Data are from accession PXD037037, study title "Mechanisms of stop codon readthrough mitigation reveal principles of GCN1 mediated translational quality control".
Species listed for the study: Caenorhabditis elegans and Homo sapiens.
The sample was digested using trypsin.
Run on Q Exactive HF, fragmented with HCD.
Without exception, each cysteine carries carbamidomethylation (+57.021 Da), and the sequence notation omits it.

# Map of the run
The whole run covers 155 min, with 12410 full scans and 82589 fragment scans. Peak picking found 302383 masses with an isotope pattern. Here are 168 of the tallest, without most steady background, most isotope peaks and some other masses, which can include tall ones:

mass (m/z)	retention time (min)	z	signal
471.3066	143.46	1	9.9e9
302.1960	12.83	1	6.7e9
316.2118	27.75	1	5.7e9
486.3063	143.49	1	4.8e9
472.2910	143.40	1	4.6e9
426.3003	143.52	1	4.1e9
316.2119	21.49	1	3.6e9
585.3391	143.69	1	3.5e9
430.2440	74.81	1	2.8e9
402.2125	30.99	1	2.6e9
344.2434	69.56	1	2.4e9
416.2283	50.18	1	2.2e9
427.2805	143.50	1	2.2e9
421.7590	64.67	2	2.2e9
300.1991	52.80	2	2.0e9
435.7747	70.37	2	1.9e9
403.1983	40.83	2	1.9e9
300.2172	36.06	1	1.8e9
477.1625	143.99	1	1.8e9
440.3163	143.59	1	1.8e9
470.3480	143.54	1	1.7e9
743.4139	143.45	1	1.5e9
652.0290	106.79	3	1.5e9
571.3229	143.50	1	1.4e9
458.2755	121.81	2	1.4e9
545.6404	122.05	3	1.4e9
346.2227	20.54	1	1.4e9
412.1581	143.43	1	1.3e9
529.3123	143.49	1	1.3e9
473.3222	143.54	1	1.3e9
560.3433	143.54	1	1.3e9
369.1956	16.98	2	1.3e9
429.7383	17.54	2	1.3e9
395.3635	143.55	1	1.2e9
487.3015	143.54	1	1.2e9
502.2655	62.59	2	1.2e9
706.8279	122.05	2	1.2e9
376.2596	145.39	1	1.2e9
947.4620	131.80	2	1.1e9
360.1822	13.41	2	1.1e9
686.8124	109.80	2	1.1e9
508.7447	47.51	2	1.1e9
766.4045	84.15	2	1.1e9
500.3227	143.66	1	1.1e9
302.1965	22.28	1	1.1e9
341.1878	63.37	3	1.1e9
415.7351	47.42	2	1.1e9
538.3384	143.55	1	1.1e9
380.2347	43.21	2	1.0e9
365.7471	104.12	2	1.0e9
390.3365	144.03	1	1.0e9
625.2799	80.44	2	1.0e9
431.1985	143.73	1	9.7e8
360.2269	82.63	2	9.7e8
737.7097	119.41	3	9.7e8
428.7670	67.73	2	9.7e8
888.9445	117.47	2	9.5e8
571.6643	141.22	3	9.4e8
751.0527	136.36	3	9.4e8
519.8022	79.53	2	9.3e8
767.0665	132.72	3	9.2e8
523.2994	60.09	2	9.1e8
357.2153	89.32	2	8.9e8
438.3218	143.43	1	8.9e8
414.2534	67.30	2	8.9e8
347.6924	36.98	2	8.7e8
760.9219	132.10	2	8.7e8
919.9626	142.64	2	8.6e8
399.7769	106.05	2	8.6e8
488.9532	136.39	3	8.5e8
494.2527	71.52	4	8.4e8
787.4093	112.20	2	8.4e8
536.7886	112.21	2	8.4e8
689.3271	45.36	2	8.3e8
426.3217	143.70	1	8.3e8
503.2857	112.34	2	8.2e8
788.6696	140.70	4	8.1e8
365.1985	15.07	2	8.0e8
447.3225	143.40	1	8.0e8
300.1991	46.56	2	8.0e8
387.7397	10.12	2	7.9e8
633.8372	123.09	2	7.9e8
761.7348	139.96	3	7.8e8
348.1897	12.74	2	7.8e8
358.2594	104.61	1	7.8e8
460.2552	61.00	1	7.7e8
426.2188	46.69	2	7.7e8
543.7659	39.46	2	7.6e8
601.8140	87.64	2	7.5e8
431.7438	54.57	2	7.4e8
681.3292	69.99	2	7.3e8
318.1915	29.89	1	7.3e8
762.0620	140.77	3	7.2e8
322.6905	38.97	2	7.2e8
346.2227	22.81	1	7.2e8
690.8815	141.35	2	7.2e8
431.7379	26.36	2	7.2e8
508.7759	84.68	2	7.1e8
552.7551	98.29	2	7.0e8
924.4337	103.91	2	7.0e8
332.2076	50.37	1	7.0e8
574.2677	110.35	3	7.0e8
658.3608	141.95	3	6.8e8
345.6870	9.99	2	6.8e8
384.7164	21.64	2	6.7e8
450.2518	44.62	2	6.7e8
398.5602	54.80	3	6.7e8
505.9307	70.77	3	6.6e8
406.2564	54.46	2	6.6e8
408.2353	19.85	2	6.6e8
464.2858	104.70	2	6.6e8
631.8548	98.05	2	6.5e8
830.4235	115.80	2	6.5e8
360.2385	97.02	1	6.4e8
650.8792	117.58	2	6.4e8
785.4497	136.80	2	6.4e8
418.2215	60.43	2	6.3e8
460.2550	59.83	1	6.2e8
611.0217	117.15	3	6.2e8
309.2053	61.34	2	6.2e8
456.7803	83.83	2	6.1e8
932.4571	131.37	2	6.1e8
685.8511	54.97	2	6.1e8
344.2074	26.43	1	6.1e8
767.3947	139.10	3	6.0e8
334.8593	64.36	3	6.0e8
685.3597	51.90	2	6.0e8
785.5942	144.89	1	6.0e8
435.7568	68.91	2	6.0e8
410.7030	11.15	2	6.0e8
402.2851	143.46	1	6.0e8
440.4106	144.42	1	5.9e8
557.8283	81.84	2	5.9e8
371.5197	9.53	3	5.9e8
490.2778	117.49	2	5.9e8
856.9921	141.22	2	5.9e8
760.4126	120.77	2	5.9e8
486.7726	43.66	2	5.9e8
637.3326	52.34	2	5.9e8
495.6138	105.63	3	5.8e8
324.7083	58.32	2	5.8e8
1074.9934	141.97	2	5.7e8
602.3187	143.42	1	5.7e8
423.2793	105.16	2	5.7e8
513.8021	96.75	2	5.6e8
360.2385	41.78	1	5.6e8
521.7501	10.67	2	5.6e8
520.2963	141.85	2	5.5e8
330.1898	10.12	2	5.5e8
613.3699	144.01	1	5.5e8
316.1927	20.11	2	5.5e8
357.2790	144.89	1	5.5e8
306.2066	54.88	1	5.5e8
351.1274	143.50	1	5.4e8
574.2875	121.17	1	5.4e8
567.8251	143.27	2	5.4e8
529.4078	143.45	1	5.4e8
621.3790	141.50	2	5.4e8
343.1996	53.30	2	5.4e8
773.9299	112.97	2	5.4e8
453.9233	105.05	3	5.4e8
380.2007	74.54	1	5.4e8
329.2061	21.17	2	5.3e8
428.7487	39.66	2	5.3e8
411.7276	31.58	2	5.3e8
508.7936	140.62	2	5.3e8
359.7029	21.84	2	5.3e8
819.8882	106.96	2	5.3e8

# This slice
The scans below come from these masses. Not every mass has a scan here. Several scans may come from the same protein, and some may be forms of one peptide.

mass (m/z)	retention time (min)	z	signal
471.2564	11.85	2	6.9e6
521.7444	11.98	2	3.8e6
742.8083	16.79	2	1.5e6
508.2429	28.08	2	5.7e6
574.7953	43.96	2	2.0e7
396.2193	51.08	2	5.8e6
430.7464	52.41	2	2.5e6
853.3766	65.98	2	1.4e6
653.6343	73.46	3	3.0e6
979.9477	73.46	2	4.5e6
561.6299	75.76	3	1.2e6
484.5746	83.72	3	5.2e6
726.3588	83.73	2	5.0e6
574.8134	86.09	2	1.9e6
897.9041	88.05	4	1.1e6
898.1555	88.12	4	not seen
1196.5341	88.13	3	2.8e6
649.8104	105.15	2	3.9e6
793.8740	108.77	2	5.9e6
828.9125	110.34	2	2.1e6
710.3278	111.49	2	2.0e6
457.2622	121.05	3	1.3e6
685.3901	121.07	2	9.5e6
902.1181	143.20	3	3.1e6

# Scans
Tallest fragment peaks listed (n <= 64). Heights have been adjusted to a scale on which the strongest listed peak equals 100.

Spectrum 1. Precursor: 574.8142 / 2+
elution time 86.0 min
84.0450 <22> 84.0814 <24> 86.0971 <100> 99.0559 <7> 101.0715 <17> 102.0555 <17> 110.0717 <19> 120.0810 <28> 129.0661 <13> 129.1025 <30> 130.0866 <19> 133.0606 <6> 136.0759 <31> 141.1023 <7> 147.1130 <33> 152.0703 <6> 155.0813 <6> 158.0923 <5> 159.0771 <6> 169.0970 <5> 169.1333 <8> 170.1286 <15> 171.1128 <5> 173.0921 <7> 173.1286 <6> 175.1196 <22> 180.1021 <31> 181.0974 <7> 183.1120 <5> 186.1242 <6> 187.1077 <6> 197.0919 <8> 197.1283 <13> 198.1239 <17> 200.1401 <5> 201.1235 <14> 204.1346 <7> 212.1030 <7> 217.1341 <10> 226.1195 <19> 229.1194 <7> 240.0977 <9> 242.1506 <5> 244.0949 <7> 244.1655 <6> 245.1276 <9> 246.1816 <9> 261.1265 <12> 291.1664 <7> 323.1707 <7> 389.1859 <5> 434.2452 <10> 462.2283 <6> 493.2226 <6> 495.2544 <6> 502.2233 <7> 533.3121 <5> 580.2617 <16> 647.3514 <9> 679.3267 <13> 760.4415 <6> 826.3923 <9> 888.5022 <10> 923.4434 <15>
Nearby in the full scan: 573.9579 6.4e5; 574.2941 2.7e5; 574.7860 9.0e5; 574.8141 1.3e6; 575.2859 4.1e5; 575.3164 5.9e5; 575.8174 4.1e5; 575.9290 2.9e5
Best match: IM[Oxidation]QINVGMVK - 99%
Labelled peaks:
  86.0971 imm L/I
  147.1130 y1
  129.1025 y1-H2O
  84.0814 imm K-NH3
  84.0450 imm Q-NH3
  130.0866 y1-NH3
  101.0715 imm Q
  197.1283 b2-CH4SO
  261.1265 b2
  434.2452 y4
  888.5022 y8
  647.3514 y6
  246.1816 y2
  760.4415 y7
  389.1859 b3
  533.3121 y5

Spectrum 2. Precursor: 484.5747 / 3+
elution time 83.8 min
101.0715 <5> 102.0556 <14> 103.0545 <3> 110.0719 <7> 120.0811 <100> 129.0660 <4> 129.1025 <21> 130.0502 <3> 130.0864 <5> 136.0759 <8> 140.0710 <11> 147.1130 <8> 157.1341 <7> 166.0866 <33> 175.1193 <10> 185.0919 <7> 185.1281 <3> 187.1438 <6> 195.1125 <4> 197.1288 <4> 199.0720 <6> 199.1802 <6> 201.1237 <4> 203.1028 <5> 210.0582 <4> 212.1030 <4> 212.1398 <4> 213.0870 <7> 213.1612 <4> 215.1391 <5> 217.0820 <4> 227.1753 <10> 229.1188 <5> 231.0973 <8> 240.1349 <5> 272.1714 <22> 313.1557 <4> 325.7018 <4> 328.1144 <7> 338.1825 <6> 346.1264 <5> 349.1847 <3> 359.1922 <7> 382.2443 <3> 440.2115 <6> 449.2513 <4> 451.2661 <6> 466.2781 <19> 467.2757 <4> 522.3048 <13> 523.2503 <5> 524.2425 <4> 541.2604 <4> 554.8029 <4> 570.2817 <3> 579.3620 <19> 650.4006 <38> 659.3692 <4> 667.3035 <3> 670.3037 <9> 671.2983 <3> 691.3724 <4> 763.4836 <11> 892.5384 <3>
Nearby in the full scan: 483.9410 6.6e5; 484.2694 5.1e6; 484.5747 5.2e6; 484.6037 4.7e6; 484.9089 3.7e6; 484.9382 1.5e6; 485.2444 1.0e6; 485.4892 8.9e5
Best match: KEEEKPPATEFF - 60%
Labelled peaks:
  120.0811 imm F
  166.0866 y1
  102.0556 imm E
  185.0919 b3-H2O++
  359.1922 a3
  240.1349 b2-H2O
  313.1557 y2
  570.2817 b10++

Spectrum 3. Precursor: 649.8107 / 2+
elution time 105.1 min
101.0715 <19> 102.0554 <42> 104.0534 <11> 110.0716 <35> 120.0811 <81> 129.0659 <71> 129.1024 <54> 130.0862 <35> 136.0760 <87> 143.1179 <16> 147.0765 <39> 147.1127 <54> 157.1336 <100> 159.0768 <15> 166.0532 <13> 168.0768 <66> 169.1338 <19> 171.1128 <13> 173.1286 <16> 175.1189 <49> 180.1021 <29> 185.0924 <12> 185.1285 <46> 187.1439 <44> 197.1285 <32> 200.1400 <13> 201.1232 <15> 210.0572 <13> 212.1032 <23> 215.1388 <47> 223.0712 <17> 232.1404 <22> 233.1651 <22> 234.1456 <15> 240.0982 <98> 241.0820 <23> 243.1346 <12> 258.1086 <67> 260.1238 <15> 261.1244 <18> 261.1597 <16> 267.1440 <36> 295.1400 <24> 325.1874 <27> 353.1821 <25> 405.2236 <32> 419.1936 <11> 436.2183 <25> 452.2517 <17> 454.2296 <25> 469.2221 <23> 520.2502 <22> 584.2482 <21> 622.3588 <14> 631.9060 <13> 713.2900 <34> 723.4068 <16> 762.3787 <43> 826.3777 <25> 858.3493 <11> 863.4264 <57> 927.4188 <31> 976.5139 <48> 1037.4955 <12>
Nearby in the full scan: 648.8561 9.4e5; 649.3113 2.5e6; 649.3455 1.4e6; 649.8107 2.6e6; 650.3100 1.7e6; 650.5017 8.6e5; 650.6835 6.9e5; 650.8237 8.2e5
Best match: EQLTLEDFM[Oxidation]R picked at isotope +1 - 99%
Labelled peaks:
  240.0982 b2-H2O
  120.0811 imm F
  258.1086 b2
  863.4264 y7-CH4SO
  175.1189 y1
  976.5139 y8-CH4SO
  762.3787 y6-CH4SO
  102.0554 a1
  713.2900 y5
  405.2236 y3-CH4SO
  927.4188 y7
  454.2296 b4-H2O
  826.3777 y6
  353.1821 b3-H2O
  241.0820 b2-NH3
  469.2221 y3
  520.2502 y4-CH4SO
  584.2482 y4
  101.0715 imm Q
  104.0534 imm M

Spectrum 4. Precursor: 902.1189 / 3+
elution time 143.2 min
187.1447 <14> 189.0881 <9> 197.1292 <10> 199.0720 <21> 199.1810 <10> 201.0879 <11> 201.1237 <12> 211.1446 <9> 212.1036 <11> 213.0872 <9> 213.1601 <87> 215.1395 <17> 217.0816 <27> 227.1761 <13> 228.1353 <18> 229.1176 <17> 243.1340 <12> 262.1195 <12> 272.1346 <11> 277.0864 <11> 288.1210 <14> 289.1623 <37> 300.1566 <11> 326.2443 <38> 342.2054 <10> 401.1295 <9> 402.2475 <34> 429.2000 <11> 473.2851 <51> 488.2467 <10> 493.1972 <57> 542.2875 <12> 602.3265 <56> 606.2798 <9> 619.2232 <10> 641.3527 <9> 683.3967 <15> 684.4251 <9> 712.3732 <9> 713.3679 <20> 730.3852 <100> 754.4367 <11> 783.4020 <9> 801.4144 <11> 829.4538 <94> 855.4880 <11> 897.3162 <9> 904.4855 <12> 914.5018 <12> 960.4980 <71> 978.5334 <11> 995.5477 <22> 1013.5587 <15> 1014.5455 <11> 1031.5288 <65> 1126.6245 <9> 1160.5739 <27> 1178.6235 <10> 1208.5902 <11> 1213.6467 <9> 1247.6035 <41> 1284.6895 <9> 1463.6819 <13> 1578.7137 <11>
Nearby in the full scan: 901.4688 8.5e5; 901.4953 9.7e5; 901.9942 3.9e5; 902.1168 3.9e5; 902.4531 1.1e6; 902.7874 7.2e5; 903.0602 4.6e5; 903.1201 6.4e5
Best match: VLILDEATSALDSESEAMVQEALNR - 99%
Labelled peaks:
  730.3852 y6
  829.4538 y7
  213.1601 b2
  960.4980 y8
  1031.5288 y9
  602.3265 y5
  473.2851 y4
  1247.6035 y11
  326.2443 b3
  289.1623 y2
  402.2475 y3
  1160.5739 y10
  217.0816 int. SE
  995.5477 b10-H2O
  199.0720 int. SE-H2O
  713.3679 y6-NH3
  228.1353 int. VQ
  229.1176 int. LD
  1013.5587 b10
  683.3967 b6
  288.1210 int. SEA
  227.1761 int. LI
  1463.6819 y13
  201.1237 int. LD-CO
  855.4880 b8
  754.4367 b7
  272.1346 y2-NH3
  201.0879 int. EA
  429.2000 int. LDEA
  300.1566 int. ALD
  1578.7137 y14
  199.1810 int. LI-CO
  342.2054 int. ILD
  1126.6245 b11
  712.3732 y6-H2O
  189.0881 int. TS

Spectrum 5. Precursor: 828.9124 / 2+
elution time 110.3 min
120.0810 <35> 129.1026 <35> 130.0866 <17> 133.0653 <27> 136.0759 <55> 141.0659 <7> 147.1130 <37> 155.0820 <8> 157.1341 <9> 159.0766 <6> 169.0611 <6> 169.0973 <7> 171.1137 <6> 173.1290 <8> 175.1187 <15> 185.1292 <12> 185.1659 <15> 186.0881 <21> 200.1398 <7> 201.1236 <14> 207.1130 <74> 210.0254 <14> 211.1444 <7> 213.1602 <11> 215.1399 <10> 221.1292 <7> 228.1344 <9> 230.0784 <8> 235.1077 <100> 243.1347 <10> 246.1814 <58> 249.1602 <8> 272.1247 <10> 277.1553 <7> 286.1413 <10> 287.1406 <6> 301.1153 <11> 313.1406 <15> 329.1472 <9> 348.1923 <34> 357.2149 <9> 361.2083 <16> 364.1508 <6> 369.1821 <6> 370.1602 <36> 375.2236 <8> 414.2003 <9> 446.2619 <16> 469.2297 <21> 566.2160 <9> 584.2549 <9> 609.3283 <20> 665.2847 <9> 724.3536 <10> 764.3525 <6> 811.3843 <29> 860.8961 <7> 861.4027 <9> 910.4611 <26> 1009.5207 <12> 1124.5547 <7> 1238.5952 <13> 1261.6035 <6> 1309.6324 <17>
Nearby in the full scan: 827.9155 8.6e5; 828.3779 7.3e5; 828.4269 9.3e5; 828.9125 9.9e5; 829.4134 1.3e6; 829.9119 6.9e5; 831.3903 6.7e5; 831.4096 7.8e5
Best match: AYIANDVVSDYAEVK - 99%
Labelled peaks:
  235.1077 b2
  207.1130 a2
  246.1814 y2
  136.0759 imm Y
  147.1130 y1
  129.1026 y1-H2O
  348.1923 b3
  811.3843 y7
  910.4611 y8
  186.0881 int. AN
  609.3283 y5
  1309.6324 y12
  130.0866 y1-NH3
  446.2619 y4
  1238.5952 y11
  185.1292 int. IA
  1009.5207 y9
  301.1153 int. AND
  724.3536 y6
  157.1341 int. IA-CO
  414.2003 int. IAND
  357.2149 y3-H2O
  329.1472 int. NDV
  249.1602 int. YI-CO
  375.2236 y3
  230.0784 int. ND
  1124.5547 y10
  277.1553 int. YI
  364.1508 int. YAE

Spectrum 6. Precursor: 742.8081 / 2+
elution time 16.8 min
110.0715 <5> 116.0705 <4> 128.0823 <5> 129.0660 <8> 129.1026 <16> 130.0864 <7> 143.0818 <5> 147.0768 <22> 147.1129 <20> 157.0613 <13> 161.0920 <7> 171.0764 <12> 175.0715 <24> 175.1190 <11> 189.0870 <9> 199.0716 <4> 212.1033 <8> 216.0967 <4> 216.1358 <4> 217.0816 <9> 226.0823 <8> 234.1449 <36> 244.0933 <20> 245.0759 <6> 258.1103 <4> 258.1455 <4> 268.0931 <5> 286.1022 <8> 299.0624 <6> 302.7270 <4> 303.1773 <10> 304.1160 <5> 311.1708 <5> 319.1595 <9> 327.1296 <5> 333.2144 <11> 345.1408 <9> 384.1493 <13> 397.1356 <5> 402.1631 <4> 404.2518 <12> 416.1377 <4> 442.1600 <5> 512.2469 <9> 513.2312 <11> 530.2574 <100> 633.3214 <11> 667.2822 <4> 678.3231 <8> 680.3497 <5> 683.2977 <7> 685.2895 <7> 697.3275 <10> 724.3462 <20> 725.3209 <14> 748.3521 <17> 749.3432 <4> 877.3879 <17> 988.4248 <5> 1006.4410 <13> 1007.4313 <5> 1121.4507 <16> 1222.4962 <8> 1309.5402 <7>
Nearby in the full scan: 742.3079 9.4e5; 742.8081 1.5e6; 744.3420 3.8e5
Best match: SSSTDEEDNDAVSK picked at isotope +1 - 99%
Labelled peaks:
  234.1449 y2
  175.0715 b2
  147.0768 a2
  244.0933 b3-H2O
  147.1129 y1
  748.3521 y7
  877.3879 y8
  129.1026 y1-H2O
  1121.4507 y10
  157.0613 b2-H2O
  1006.4410 y9
  404.2518 y4
  633.3214 y6
  333.2144 y3
  345.1408 b4-H2O
  1222.4962 y11
  286.1022 int. STD-H2O
  1309.5402 y12
  130.0864 y1-NH3
  988.4248 y9-H2O
  304.1160 int. STD
  216.1358 y2-H2O
  258.1455 int. AVS

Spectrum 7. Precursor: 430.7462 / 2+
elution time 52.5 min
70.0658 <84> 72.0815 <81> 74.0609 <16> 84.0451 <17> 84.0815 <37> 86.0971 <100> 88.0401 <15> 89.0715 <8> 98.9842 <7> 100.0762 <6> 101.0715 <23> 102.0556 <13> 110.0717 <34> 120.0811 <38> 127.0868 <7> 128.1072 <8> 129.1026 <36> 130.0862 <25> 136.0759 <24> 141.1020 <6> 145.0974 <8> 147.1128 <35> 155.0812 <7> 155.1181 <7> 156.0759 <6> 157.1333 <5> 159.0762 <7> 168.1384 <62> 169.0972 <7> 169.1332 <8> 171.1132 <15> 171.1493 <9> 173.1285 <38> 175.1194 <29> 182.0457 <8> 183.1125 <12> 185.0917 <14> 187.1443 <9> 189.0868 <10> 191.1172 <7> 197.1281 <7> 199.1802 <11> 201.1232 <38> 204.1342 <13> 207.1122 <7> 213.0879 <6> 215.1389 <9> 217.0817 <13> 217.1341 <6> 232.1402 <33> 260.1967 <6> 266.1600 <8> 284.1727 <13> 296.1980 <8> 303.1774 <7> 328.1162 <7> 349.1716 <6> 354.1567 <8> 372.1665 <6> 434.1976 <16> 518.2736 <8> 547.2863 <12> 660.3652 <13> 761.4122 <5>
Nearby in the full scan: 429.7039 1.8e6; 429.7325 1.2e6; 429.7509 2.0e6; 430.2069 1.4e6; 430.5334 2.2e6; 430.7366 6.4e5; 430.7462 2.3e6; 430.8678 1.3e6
Best match: VTLISN[Deamidated]GR - 98%
Labelled peaks:
  86.0971 imm L/I
  72.0815 imm V
  173.1285 a2
  201.1232 b2
  232.1402 y2
  175.1194 y1
  434.1976 y4
  74.0609 imm T
  660.3652 y6
  547.2863 y5
  183.1125 b2-H2O
  296.1980 b3-H2O
  761.4122 y7

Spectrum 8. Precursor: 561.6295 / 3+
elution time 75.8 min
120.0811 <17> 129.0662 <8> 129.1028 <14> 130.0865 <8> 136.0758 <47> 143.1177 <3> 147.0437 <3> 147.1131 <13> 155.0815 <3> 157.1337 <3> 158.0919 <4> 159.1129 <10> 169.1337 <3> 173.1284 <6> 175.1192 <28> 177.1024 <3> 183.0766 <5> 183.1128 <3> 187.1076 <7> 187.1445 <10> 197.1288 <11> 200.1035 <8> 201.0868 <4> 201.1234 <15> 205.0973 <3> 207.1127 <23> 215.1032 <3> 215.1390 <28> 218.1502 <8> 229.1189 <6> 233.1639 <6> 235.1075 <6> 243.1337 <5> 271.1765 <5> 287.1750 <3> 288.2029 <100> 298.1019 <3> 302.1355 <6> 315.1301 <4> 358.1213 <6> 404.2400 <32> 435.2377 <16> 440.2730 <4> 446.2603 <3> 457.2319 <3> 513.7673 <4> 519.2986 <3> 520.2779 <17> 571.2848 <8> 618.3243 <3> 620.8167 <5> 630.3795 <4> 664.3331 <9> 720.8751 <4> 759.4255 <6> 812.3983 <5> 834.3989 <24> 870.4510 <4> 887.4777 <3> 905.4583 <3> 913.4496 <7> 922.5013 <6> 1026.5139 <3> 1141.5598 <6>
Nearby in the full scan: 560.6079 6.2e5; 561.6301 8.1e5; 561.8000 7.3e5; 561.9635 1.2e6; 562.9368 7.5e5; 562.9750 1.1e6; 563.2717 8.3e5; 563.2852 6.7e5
Best match: EILSVDLTNEEHRK - 99%
Labelled peaks:
  215.1390 a2
  129.1028 y1-H2O
  147.1131 y1
  664.3331 y11++
  571.2848 y9++
  130.0865 y1-NH3
  913.4496 y7
  1141.5598 y9
  812.3983 y6
  243.1337 b2
  620.8167 y10++
  440.2730 y3
  513.7673 y8++
  720.8751 y12++
  457.2319 y7++

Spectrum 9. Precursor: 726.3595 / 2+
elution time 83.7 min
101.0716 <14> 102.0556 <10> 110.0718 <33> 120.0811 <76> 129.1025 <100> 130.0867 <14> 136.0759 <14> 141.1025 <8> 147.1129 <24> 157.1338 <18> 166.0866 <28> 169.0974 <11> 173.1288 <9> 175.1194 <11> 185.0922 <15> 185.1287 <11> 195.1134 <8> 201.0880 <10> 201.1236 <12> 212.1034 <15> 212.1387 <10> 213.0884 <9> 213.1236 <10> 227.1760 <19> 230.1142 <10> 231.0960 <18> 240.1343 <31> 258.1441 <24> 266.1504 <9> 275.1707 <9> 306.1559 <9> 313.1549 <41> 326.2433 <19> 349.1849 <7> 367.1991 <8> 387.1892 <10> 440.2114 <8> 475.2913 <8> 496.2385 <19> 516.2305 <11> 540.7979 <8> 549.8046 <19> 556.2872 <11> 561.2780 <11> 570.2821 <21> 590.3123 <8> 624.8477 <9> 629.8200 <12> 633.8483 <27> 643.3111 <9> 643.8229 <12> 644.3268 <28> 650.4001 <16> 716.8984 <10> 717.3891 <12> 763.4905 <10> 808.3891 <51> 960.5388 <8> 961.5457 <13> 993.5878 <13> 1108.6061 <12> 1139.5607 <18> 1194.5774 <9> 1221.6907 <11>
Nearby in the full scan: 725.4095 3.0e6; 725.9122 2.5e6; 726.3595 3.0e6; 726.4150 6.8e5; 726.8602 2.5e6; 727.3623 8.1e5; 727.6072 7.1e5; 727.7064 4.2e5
Best match: KEEEKPPATEFF - 99%
Labelled peaks:
  120.0811 imm F
  808.3891 y7
  313.1549 y2
  240.1343 b2-H2O
  166.0866 y1
  644.3268 b5
  258.1441 b2
  570.2821 b10++
  496.2385 int. PPATE
  1139.5607 b10
  643.8229 b11++
  516.2305 b4
  561.2780 b10-H2O++
  387.1892 b3
  102.0556 imm E
  266.1504 int. PPA
  1194.5774 y10
  643.3111 int. PPATEF
  367.1991 int. PPAT

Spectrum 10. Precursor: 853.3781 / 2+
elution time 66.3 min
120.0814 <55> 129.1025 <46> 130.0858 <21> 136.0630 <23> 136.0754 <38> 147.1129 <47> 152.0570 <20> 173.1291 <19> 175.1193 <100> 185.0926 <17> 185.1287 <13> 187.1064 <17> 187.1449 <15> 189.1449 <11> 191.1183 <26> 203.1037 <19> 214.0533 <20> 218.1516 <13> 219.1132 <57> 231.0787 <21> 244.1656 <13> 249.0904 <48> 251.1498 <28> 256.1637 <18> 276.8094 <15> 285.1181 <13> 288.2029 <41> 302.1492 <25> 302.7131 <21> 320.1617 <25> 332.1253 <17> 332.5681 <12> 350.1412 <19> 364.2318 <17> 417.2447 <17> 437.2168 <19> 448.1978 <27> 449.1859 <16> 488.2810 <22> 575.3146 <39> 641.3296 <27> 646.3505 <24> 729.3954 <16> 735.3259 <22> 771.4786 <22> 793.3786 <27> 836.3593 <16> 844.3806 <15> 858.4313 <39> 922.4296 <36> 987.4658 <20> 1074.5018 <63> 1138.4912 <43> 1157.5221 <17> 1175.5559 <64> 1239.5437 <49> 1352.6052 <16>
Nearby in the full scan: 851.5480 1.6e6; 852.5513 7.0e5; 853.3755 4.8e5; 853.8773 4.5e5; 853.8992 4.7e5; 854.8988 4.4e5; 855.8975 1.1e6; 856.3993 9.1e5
Best match: FATM[Oxidation]TSEEM[Oxidation]ASAEIR - 99%
Labelled peaks:
  175.1193 y1
  1175.5559 y11-CH4SO
  1074.5018 y10-CH4SO
  219.1132 b2
  120.0814 imm F
  1239.5437 y11
  249.0904 int. TM[Oxidation]
  1138.4912 y10
  288.2029 y2
  575.3146 y5
  858.4313 y8-CH4SO
  922.4296 y8
  793.3786 y7
  191.1183 a2
  302.1492 b3-H2O
  320.1617 b3
  646.3505 y6
  735.3259 y13-H2O++
  488.2810 y4
  231.0787 int. TM[Oxidation]-H2O
  417.2447 y3
  449.1859 b4-H2O
  844.3806 precursor-H2O++

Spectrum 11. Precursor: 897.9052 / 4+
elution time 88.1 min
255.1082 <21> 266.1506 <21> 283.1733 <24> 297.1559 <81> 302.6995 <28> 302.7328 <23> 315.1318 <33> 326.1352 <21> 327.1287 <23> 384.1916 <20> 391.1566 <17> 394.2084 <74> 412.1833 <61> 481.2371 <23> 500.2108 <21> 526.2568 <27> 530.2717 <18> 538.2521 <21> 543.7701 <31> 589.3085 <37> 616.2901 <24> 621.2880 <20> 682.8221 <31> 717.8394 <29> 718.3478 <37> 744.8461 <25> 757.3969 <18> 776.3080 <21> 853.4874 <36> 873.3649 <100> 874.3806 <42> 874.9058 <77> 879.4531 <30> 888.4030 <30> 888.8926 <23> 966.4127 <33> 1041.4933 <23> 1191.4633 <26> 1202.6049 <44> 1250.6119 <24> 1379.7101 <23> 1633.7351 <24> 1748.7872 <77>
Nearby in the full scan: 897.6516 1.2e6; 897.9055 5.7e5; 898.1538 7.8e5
Best match: TPYRAPAQNSYGGAAQDPPAQSGYGDPAQDTQSGY picked at isotope +2 - 60%
Labelled peaks:
  297.1559 int. PAQ
  874.9058 b17++
  1748.7872 b17
  394.2084 int. PPAQ
  412.1833 int. AQDP
  718.3478 b14++ 13C
  589.3085 b5
  966.4127 y9
  315.1318 int. AQD
  543.7701 b10++
  717.8394 b14++
  744.8461 b15-NH3++
  616.2901 b11-H2O++
  481.2371 int. PPAQS
  326.1352 y3
  266.1506 int. PPA
  757.3969 b7

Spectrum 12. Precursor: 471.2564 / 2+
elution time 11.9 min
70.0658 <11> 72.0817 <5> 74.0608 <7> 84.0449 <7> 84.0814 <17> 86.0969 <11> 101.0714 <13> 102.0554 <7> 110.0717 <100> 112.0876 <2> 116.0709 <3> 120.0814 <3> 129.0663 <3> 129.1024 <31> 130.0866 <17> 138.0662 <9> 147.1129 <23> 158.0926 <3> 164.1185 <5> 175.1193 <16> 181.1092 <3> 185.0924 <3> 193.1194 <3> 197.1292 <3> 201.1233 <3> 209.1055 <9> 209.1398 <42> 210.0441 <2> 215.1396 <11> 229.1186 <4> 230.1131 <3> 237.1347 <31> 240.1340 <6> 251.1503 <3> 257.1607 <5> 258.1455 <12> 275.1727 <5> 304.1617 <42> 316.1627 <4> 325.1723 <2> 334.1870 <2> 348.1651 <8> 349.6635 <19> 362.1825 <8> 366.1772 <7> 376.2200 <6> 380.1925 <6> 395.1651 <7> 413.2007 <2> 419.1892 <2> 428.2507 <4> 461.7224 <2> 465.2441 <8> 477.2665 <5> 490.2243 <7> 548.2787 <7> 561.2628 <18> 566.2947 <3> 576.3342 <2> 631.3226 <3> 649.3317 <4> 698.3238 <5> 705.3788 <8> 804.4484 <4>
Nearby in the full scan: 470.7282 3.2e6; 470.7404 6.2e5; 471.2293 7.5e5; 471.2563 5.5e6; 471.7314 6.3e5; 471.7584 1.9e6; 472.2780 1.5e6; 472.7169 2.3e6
Best match: HVEVTTQK - 99%
Labelled peaks:
  110.0717 imm H
  209.1398 a2
  237.1347 b2
  129.1024 y1-H2O
  147.1129 y1
  130.0866 y1-NH3
  84.0814 imm K-NH3
  101.0714 imm Q
  258.1455 y2-NH3
  705.3788 y6
  348.1651 b3-H2O
  465.2441 b4
  84.0449 imm E-H2O
  366.1772 b3
  102.0554 imm E
  74.0608 imm T
  548.2787 b5-H2O
  376.2200 y3
  72.0817 imm V
  257.1607 y2-H2O
  275.1727 y2
  477.2665 y4
  804.4484 y7
  229.1186 int. VE
  649.3317 b6-H2O
  566.2947 b5
  201.1233 int. VT
  230.1131 int. TQ
  325.1723 b6-H2O++
  576.3342 y5

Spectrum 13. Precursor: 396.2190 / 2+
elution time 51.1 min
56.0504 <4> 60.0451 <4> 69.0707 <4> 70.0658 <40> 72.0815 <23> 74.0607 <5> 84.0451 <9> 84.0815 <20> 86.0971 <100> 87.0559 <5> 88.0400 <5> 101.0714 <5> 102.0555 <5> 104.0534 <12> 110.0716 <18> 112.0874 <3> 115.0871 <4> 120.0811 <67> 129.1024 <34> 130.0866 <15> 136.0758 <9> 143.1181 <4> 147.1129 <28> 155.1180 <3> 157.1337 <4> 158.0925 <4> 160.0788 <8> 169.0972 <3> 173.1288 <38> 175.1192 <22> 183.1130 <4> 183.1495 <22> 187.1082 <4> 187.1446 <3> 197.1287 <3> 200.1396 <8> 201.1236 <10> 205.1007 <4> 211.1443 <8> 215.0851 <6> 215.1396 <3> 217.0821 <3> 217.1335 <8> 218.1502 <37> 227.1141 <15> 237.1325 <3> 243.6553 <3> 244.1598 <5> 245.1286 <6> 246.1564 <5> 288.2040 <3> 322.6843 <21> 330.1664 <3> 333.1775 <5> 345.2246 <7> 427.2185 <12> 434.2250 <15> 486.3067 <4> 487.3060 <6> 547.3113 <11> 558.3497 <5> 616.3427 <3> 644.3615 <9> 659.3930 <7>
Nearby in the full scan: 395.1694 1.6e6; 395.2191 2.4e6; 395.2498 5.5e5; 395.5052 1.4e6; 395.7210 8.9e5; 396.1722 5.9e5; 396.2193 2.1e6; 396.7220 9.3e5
Best match: FPITDAK - 99%
Labelled peaks:
  86.0971 imm L/I
  120.0811 imm F
  70.0658 imm P
  218.1502 y2
  129.1024 y1-H2O
  147.1129 y1
  183.1495 int. PI-CO
  322.6843 y6++
  84.0815 imm K-NH3
  434.2250 y4
  130.0866 y1-NH3
  427.2185 int. PITD
  547.3113 y5
  201.1236 y2-NH3
  644.3615 y6
  211.1443 int. PI
  217.1335 a2
  200.1396 y2-H2O
  245.1286 b2
  88.0400 imm D
  74.0607 imm T
  333.1775 y3
  187.1446 int. IT-CO
  330.1664 int. ITD
  197.1287 int. IT-H2O
  217.0821 int. TD
  215.1396 int. IT

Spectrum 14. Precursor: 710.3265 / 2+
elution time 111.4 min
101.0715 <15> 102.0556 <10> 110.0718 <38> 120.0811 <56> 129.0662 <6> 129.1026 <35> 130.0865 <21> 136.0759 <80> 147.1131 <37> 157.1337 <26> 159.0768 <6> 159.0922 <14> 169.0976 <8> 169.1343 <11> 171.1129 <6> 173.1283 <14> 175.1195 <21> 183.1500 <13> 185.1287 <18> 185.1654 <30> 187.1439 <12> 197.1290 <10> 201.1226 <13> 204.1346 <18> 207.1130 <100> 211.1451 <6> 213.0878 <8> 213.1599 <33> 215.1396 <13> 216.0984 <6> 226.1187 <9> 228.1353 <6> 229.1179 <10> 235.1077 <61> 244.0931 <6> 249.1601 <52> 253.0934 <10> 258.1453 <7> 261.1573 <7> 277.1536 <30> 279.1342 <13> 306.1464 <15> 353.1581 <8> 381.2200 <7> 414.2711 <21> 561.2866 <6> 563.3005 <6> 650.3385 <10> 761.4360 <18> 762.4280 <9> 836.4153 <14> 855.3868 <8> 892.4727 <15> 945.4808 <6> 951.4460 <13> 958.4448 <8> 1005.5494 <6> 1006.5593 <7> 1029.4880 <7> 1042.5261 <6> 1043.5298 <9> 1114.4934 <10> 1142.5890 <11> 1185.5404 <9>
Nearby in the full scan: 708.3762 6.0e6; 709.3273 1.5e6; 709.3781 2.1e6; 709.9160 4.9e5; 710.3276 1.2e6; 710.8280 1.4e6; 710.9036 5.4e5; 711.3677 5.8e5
Best match: SFAYDWSSDTIK - 99%
Labelled peaks:
  207.1130 a2
  136.0759 imm Y
  235.1077 b2
  120.0811 imm F
  147.1131 y1
  129.1026 y1-H2O
  130.0865 y1-NH3
  306.1464 b3
  836.4153 y7
  159.0922 imm W
  951.4460 y8
  1114.4934 y9
  650.3385 y6
  1185.5404 y10
  563.3005 y5

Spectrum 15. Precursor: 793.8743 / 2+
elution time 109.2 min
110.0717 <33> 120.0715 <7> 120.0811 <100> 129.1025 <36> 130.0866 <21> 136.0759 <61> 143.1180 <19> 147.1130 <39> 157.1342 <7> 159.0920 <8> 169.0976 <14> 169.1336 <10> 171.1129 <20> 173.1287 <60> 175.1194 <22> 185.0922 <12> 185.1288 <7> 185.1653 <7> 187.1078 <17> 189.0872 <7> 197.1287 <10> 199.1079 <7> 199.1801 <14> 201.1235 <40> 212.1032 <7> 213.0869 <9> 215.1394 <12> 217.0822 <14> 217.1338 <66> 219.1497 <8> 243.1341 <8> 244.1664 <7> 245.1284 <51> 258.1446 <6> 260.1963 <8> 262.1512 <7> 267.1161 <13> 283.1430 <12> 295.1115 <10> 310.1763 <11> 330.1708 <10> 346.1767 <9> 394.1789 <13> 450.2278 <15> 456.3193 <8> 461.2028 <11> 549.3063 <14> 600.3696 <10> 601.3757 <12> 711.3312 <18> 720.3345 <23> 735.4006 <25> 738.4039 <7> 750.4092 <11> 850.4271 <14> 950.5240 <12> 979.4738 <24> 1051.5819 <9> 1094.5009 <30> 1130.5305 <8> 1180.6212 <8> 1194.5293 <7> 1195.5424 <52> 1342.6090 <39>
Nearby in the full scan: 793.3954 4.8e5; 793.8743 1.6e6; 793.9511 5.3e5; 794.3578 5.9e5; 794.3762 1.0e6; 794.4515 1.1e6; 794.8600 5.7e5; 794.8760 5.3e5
Best match: FPFTDEDSVVTSSR - 99%
Labelled peaks:
  120.0811 imm F
  217.1338 a2
  173.1287 int. VT-CO
  1195.5424 y11
  245.1284 b2
  201.1235 int. VT
  1342.6090 y12
  1094.5009 y10
  735.4006 y7
  979.4738 y9
  720.3345 y13++
  175.1194 y1
  711.3312 y13-H2O++
  187.1078 int. SV
  450.2278 y4
  850.4271 y8
  169.0976 int. SV-H2O
  217.0822 int. TD
  549.3063 y5
  461.2028 int. PFTD
  346.1767 int. PFT
  189.0872 int. TS
  262.1512 y2

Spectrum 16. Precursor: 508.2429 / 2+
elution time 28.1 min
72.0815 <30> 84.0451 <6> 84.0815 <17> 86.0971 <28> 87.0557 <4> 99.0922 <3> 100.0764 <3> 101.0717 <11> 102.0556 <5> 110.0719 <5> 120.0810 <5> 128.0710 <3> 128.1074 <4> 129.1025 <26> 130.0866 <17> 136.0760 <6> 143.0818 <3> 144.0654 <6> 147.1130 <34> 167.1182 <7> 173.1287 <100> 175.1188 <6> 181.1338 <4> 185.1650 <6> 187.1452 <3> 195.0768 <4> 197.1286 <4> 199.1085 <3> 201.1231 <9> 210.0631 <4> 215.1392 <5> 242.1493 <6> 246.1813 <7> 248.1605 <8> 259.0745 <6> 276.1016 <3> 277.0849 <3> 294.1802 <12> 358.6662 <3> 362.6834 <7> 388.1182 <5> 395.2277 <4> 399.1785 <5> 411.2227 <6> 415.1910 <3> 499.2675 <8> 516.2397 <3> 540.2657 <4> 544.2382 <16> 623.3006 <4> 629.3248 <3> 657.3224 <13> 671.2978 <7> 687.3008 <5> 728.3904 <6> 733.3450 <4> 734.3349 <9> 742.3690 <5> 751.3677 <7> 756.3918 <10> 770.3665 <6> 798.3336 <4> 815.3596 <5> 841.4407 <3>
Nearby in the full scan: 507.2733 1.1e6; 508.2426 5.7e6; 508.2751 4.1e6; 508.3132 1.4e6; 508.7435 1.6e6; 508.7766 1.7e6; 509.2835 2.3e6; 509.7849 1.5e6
Best match: SIQM[Oxidation]EYTK - 99%
Labelled peaks:
  173.1287 a2
  147.1130 y1
  86.0971 imm L/I
  129.1025 y1-H2O
  130.0866 y1-NH3
  84.0815 imm K-NH3
  101.0717 imm Q
  201.1231 b2
  248.1605 y2
  136.0760 imm Y
  242.1493 int. IQ
  84.0451 imm E-H2O
  259.0745 int. M[Oxidation]E-H2O
  411.2227 y3
  687.3008 y5
  815.3596 y6
  102.0556 imm E
  399.1785 y6-H2O++
  623.3006 y5-CH4SO
  798.3336 y6-NH3
  540.2657 y4
  277.0849 int. M[Oxidation]E
  276.1016 int. QM[Oxidation]

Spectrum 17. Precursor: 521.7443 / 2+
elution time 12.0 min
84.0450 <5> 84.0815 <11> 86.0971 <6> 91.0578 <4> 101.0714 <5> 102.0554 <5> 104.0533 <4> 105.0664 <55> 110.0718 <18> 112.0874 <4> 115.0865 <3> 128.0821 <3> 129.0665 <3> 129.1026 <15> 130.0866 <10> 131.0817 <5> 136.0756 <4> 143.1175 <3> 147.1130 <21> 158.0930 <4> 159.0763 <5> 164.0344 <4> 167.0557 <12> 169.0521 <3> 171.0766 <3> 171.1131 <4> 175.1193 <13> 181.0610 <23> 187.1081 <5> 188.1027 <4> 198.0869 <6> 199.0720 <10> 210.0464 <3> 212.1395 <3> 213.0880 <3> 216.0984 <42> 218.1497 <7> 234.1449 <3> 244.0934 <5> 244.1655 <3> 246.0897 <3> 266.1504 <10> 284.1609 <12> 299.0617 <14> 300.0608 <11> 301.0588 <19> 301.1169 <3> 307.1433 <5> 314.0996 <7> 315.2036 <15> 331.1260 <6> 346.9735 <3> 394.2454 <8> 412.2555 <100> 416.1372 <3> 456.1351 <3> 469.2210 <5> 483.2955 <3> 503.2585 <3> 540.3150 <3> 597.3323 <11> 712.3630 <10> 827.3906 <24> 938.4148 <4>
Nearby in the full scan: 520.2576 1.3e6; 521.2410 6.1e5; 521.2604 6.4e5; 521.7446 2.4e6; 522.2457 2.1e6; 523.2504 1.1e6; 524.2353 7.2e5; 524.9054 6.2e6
Best match: SQDDGGAPPAK - 99%
Labelled peaks:
  412.2555 y4
  216.0984 b2
  827.3906 y9
  147.1130 y1
  315.2036 y3
  129.1026 y1-H2O
  597.3323 y7
  84.0815 imm K-NH3
  199.0720 b2-NH3
  712.3630 y8
  266.1504 int. APP
  130.0866 y1-NH3
  394.2454 y4-H2O
  218.1497 y2
  314.0996 b3-NH3
  331.1260 b3
  198.0869 b2-H2O
  101.0714 imm Q
  469.2210 y10-H2O++
  84.0450 imm Q-NH3
  244.0934 int. QD
  188.1027 a2
  938.4148 y10-NH3
  540.3150 y6
  129.0665 int. GA
  301.1169 int. DGGA
  483.2955 y5

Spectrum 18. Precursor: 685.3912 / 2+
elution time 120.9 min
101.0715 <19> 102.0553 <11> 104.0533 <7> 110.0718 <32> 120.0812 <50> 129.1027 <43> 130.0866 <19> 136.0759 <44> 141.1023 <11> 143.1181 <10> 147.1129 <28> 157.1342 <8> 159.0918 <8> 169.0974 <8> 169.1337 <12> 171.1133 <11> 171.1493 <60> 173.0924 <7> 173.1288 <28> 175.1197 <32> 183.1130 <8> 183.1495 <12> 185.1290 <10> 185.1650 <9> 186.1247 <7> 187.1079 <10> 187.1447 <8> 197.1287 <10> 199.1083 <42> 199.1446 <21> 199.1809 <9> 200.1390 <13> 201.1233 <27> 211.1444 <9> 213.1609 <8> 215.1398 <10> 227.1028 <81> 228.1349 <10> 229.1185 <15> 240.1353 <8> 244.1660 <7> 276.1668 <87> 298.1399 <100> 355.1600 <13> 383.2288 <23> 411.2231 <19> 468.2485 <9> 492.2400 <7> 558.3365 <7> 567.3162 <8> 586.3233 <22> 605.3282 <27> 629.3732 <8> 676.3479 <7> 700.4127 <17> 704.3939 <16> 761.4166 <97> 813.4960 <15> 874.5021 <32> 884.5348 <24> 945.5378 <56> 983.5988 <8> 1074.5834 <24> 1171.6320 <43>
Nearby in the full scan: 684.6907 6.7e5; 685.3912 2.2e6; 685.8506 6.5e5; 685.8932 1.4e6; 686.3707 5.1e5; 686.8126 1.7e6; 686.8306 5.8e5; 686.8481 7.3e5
Best match: VVPEAIGVLTDTR - 99%
Labelled peaks:
  298.1399 int. PEA
  761.4166 y7
  276.1668 y2
  171.1493 a2
  945.5378 y9
  1171.6320 y11
  175.1197 y1
  874.5021 y8
  605.3282 y5
  1074.5834 y10
  586.3233 y11++
  199.1446 b2
  411.2231 int. PEAI
  704.3939 y6
  102.0553 imm E
  468.2485 int. PEAIG
  567.3162 int. PEAIGV
  492.2400 y4

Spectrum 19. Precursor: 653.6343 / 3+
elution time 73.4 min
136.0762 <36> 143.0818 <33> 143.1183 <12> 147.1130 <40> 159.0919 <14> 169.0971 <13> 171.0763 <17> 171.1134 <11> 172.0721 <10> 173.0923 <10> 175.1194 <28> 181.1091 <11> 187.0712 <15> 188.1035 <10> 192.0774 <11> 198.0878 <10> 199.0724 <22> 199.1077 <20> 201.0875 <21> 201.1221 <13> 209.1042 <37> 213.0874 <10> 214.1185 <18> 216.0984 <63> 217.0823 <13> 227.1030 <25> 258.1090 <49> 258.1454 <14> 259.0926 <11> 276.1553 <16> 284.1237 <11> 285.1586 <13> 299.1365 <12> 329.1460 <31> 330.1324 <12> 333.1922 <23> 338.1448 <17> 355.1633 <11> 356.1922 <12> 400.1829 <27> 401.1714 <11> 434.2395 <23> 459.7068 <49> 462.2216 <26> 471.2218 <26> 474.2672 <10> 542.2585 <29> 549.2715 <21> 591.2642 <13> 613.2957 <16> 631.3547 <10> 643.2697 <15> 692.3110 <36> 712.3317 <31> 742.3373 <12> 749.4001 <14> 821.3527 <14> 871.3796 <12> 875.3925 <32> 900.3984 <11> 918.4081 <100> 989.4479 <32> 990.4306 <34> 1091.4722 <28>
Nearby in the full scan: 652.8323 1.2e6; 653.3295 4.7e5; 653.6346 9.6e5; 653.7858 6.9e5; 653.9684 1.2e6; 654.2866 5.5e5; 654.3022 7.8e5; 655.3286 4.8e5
Best match: AADAAAAAEEVAPETEGEEK - 99%
Labelled peaks:
  918.4081 y8
  258.1090 b3
  459.7068 y8++
  147.1130 y1
  692.3110 y6
  143.0818 b2
  989.4479 y9
  329.1460 b4
  542.2585 b7
  400.1829 b5
  462.2216 y4
  471.2218 b6
  227.1030 int. PE
  201.0875 int. AE
  199.1077 int. PE-CO
  214.1185 int. AAA
  338.1448 y6-NH3++
  613.2957 b8
  276.1553 y2
  187.0712 int. AD
  821.3527 y7
  258.1454 y2-H2O
  169.0971 int. AP
  285.1586 int. AAAA
  591.2642 y5
  871.3796 b10
  330.1324 int. AEE
  143.1183 int. VA-CO
  742.3373 b9
  171.1134 int. VA
  259.0926 int. EE
  900.3984 y8-H2O
  173.0923 int. AE-CO
Apparently also in the isolation window: TNTDYYDTWK (2+), giving b2 216.0984, y2 333.1922, y3 434.2395, y4 549.2715, y5 712.3317, y6 875.3925, y8 1091.4722

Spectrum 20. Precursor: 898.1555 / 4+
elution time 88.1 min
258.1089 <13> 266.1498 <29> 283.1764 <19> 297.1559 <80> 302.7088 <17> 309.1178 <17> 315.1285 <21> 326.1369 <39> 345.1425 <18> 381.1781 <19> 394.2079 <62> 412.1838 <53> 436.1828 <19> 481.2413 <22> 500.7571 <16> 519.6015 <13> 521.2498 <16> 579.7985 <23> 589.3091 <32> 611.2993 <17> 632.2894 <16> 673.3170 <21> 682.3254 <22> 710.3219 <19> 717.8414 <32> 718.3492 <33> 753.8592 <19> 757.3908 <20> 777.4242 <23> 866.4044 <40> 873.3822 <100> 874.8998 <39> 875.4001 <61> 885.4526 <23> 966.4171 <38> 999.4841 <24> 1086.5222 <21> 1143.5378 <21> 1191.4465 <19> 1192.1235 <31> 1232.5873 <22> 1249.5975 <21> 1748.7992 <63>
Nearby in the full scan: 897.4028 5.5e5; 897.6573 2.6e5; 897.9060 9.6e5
Best match: TPYRAPAQNSYGGAAQDPPAQSGYGDPAQDTQSGY picked at isotope +3 - 90%
Labelled peaks:
  297.1559 int. PAQ
  1748.7992 b17
  394.2079 int. PPAQ
  875.4001 b17++ 13C
  412.1838 int. AQDP
  866.4044 b17-NH3++
  326.1369 y3
  874.8998 b17++
  966.4171 y9
  718.3492 b14++ 13C
  589.3091 b5
  717.8414 b14++
  266.1498 int. PPA
  999.4841 b9
  885.4526 b8
  682.3254 b13++
  1232.5873 b11-NH3
  481.2413 int. PPAQS
  1249.5975 b11
  1086.5222 b10
  315.1285 int. AQD
  1143.5378 b23++
  673.3170 b13-H2O++
  757.3908 b7
  381.1781 int. DPPA
  436.1828 y4-H2O
  345.1425 int. QDT

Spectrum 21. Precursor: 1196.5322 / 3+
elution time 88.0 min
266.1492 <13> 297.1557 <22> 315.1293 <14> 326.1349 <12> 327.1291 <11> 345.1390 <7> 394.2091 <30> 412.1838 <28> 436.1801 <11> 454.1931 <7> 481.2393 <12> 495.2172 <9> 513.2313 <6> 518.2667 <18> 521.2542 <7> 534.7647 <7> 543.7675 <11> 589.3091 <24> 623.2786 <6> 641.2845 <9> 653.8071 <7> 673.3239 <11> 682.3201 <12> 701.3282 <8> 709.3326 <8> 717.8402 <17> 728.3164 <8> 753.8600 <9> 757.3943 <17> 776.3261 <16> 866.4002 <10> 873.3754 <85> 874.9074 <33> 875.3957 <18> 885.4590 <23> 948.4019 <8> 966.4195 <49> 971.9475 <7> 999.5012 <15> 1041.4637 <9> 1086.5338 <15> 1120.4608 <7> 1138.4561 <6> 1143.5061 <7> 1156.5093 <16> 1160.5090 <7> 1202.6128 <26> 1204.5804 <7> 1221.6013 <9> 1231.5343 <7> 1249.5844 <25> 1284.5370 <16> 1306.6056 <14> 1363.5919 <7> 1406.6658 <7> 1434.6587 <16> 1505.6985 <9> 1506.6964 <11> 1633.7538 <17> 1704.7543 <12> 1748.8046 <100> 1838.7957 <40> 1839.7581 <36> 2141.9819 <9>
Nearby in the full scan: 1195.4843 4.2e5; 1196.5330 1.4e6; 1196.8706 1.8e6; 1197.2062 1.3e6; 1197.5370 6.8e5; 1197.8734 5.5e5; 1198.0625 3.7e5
Best match: TPYRAPAQNSYGGAAQDPPAQSGYGDPAQDTQSGY picked at isotope +1 - 98%
Labelled peaks:
  1748.8046 b17
  966.4195 y9
  1838.7957 y18
  874.9074 b17++
  394.2091 int. PPAQ
  412.1838 int. AQDP
  1249.5844 b11
  589.3091 b5
  885.4590 b8
  297.1557 int. PAQ
  518.2667 b4
  1633.7538 b16
  717.8402 b14++
  757.3943 b7
  1434.6587 b14
  1086.5338 b10
  999.5012 b9
  1306.6056 b12
  315.1293 int. AQD
  266.1492 int. PPA
  682.3201 b13++
  481.2393 int. PPAQS
  326.1349 y3
  327.1291 int. QDT-H2O
  673.3239 b13-H2O++
  436.1801 y4-H2O
  1506.6964 b15 13C
  543.7675 b10++
  866.4002 b17-NH3++
  1505.6985 b15
  641.2845 int. PAQDTQ
  1221.6013 a11
  2141.9819 b21
  709.3326 b14-NH3++
  948.4019 y9-H2O
  454.1931 y4
  653.8071 b12++
  345.1390 int. QDT
  1120.4608 y11-H2O
  1406.6658 a14
  971.9475 b19++
  534.7647 b10-H2O++
  513.2313 int. PAQDT
  1138.4561 y11

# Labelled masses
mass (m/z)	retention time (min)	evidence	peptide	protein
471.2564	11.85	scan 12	HVEVTTQK	jmjc-1
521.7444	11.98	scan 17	SQDDGGAPPAK	T24H10.1
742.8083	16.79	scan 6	SSSTDEEDNDAVSK picked at isotope +1	haf-7
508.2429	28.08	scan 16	SIQM[Oxidation]EYTK	scav-3
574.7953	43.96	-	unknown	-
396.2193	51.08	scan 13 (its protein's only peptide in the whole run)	FPITDAK	Solute carrier organic anion transporter family member (O62421) (rests on one peptide)
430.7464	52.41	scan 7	VTLISN[Deamidated]GR	jmjc-1
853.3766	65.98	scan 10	FATM[Oxidation]TSEEM[Oxidation]ASAEIR	T24H10.1
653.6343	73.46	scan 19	AADAAAAAEEVAPETEGEEK	rbm-34
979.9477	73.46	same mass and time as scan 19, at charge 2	AADAAAAAEEVAPETEGEEK	rbm-34
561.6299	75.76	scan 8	EILSVDLTNEEHRK	rme-8
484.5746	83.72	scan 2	KEEEKPPATEFF (uncertain)	haf-7, if the peptide is right
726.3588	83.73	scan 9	KEEEKPPATEFF	haf-7
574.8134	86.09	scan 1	IM[Oxidation]QINVGMVK	scav-3
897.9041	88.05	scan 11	TPYRAPAQNSYGGAAQDPPAQSGYGDPAQDTQSGY picked at isotope +2 (uncertain)	FIP (Fungus-Induced Protein) Related (Q23604), if the peptide is right
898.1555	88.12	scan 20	TPYRAPAQNSYGGAAQDPPAQSGYGDPAQDTQSGY picked at isotope +3	FIP (Fungus-Induced Protein) Related (Q23604)
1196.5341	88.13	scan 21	TPYRAPAQNSYGGAAQDPPAQSGYGDPAQDTQSGY picked at isotope +1	FIP (Fungus-Induced Protein) Related (Q23604)
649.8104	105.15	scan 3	EQLTLEDFM[Oxidation]R picked at isotope +1	rme-8
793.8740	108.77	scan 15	FPFTDEDSVVTSSR	jmjc-1
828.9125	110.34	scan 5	AYIANDVVSDYAEVK	nas-37
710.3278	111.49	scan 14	SFAYDWSSDTIK	nas-37
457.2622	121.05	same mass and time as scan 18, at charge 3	VVPEAIGVLTDTR	jmjc-1
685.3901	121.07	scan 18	VVPEAIGVLTDTR	jmjc-1
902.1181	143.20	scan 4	VLILDEATSALDSESEAMVQEALNR	haf-7

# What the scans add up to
- Scans 1 and 16: 2 peptides of Sensory neuron membrane protein 2 (scav-3, Q9XTT3). These scans cover residues 305-312 and 427-436 of its 534 residues.
- Scans 3 and 8: 2 peptides of Endocytosis protein RME-8 (rme-8, G5ED36). These scans cover residues 214-223 and 1324-1337 of its 2279 residues.
- Scans 4, 6 and 9: 3 peptides of HAlF transporter (PGP related) (haf-7, Q9U275). These scans cover residues 193-206, 708-732 and 796-807 of its 807 residues. Scan 2 may belong here too.
- Scans 5 and 14: 2 peptides of Zinc metalloproteinase nas-37 (nas-37, Q93243). These scans cover residues 23-37 and 267-278 of its 765 residues.
- Scans 7, 12, 15 and 18: 4 peptides of Bifunctional lysine-specific demethylase and histidyl-hydroxylase NO66 (jmjc-1, O01658). These scans cover residues 86-93, 146-153, 293-306 and 539-551 of its 748 residues.
- Scans 10 and 17: 2 peptides of Putative transcription elongation factor S-II (T24H10.1, P52652). These scans cover residues 87-97 and 227-241 of its 308 residues.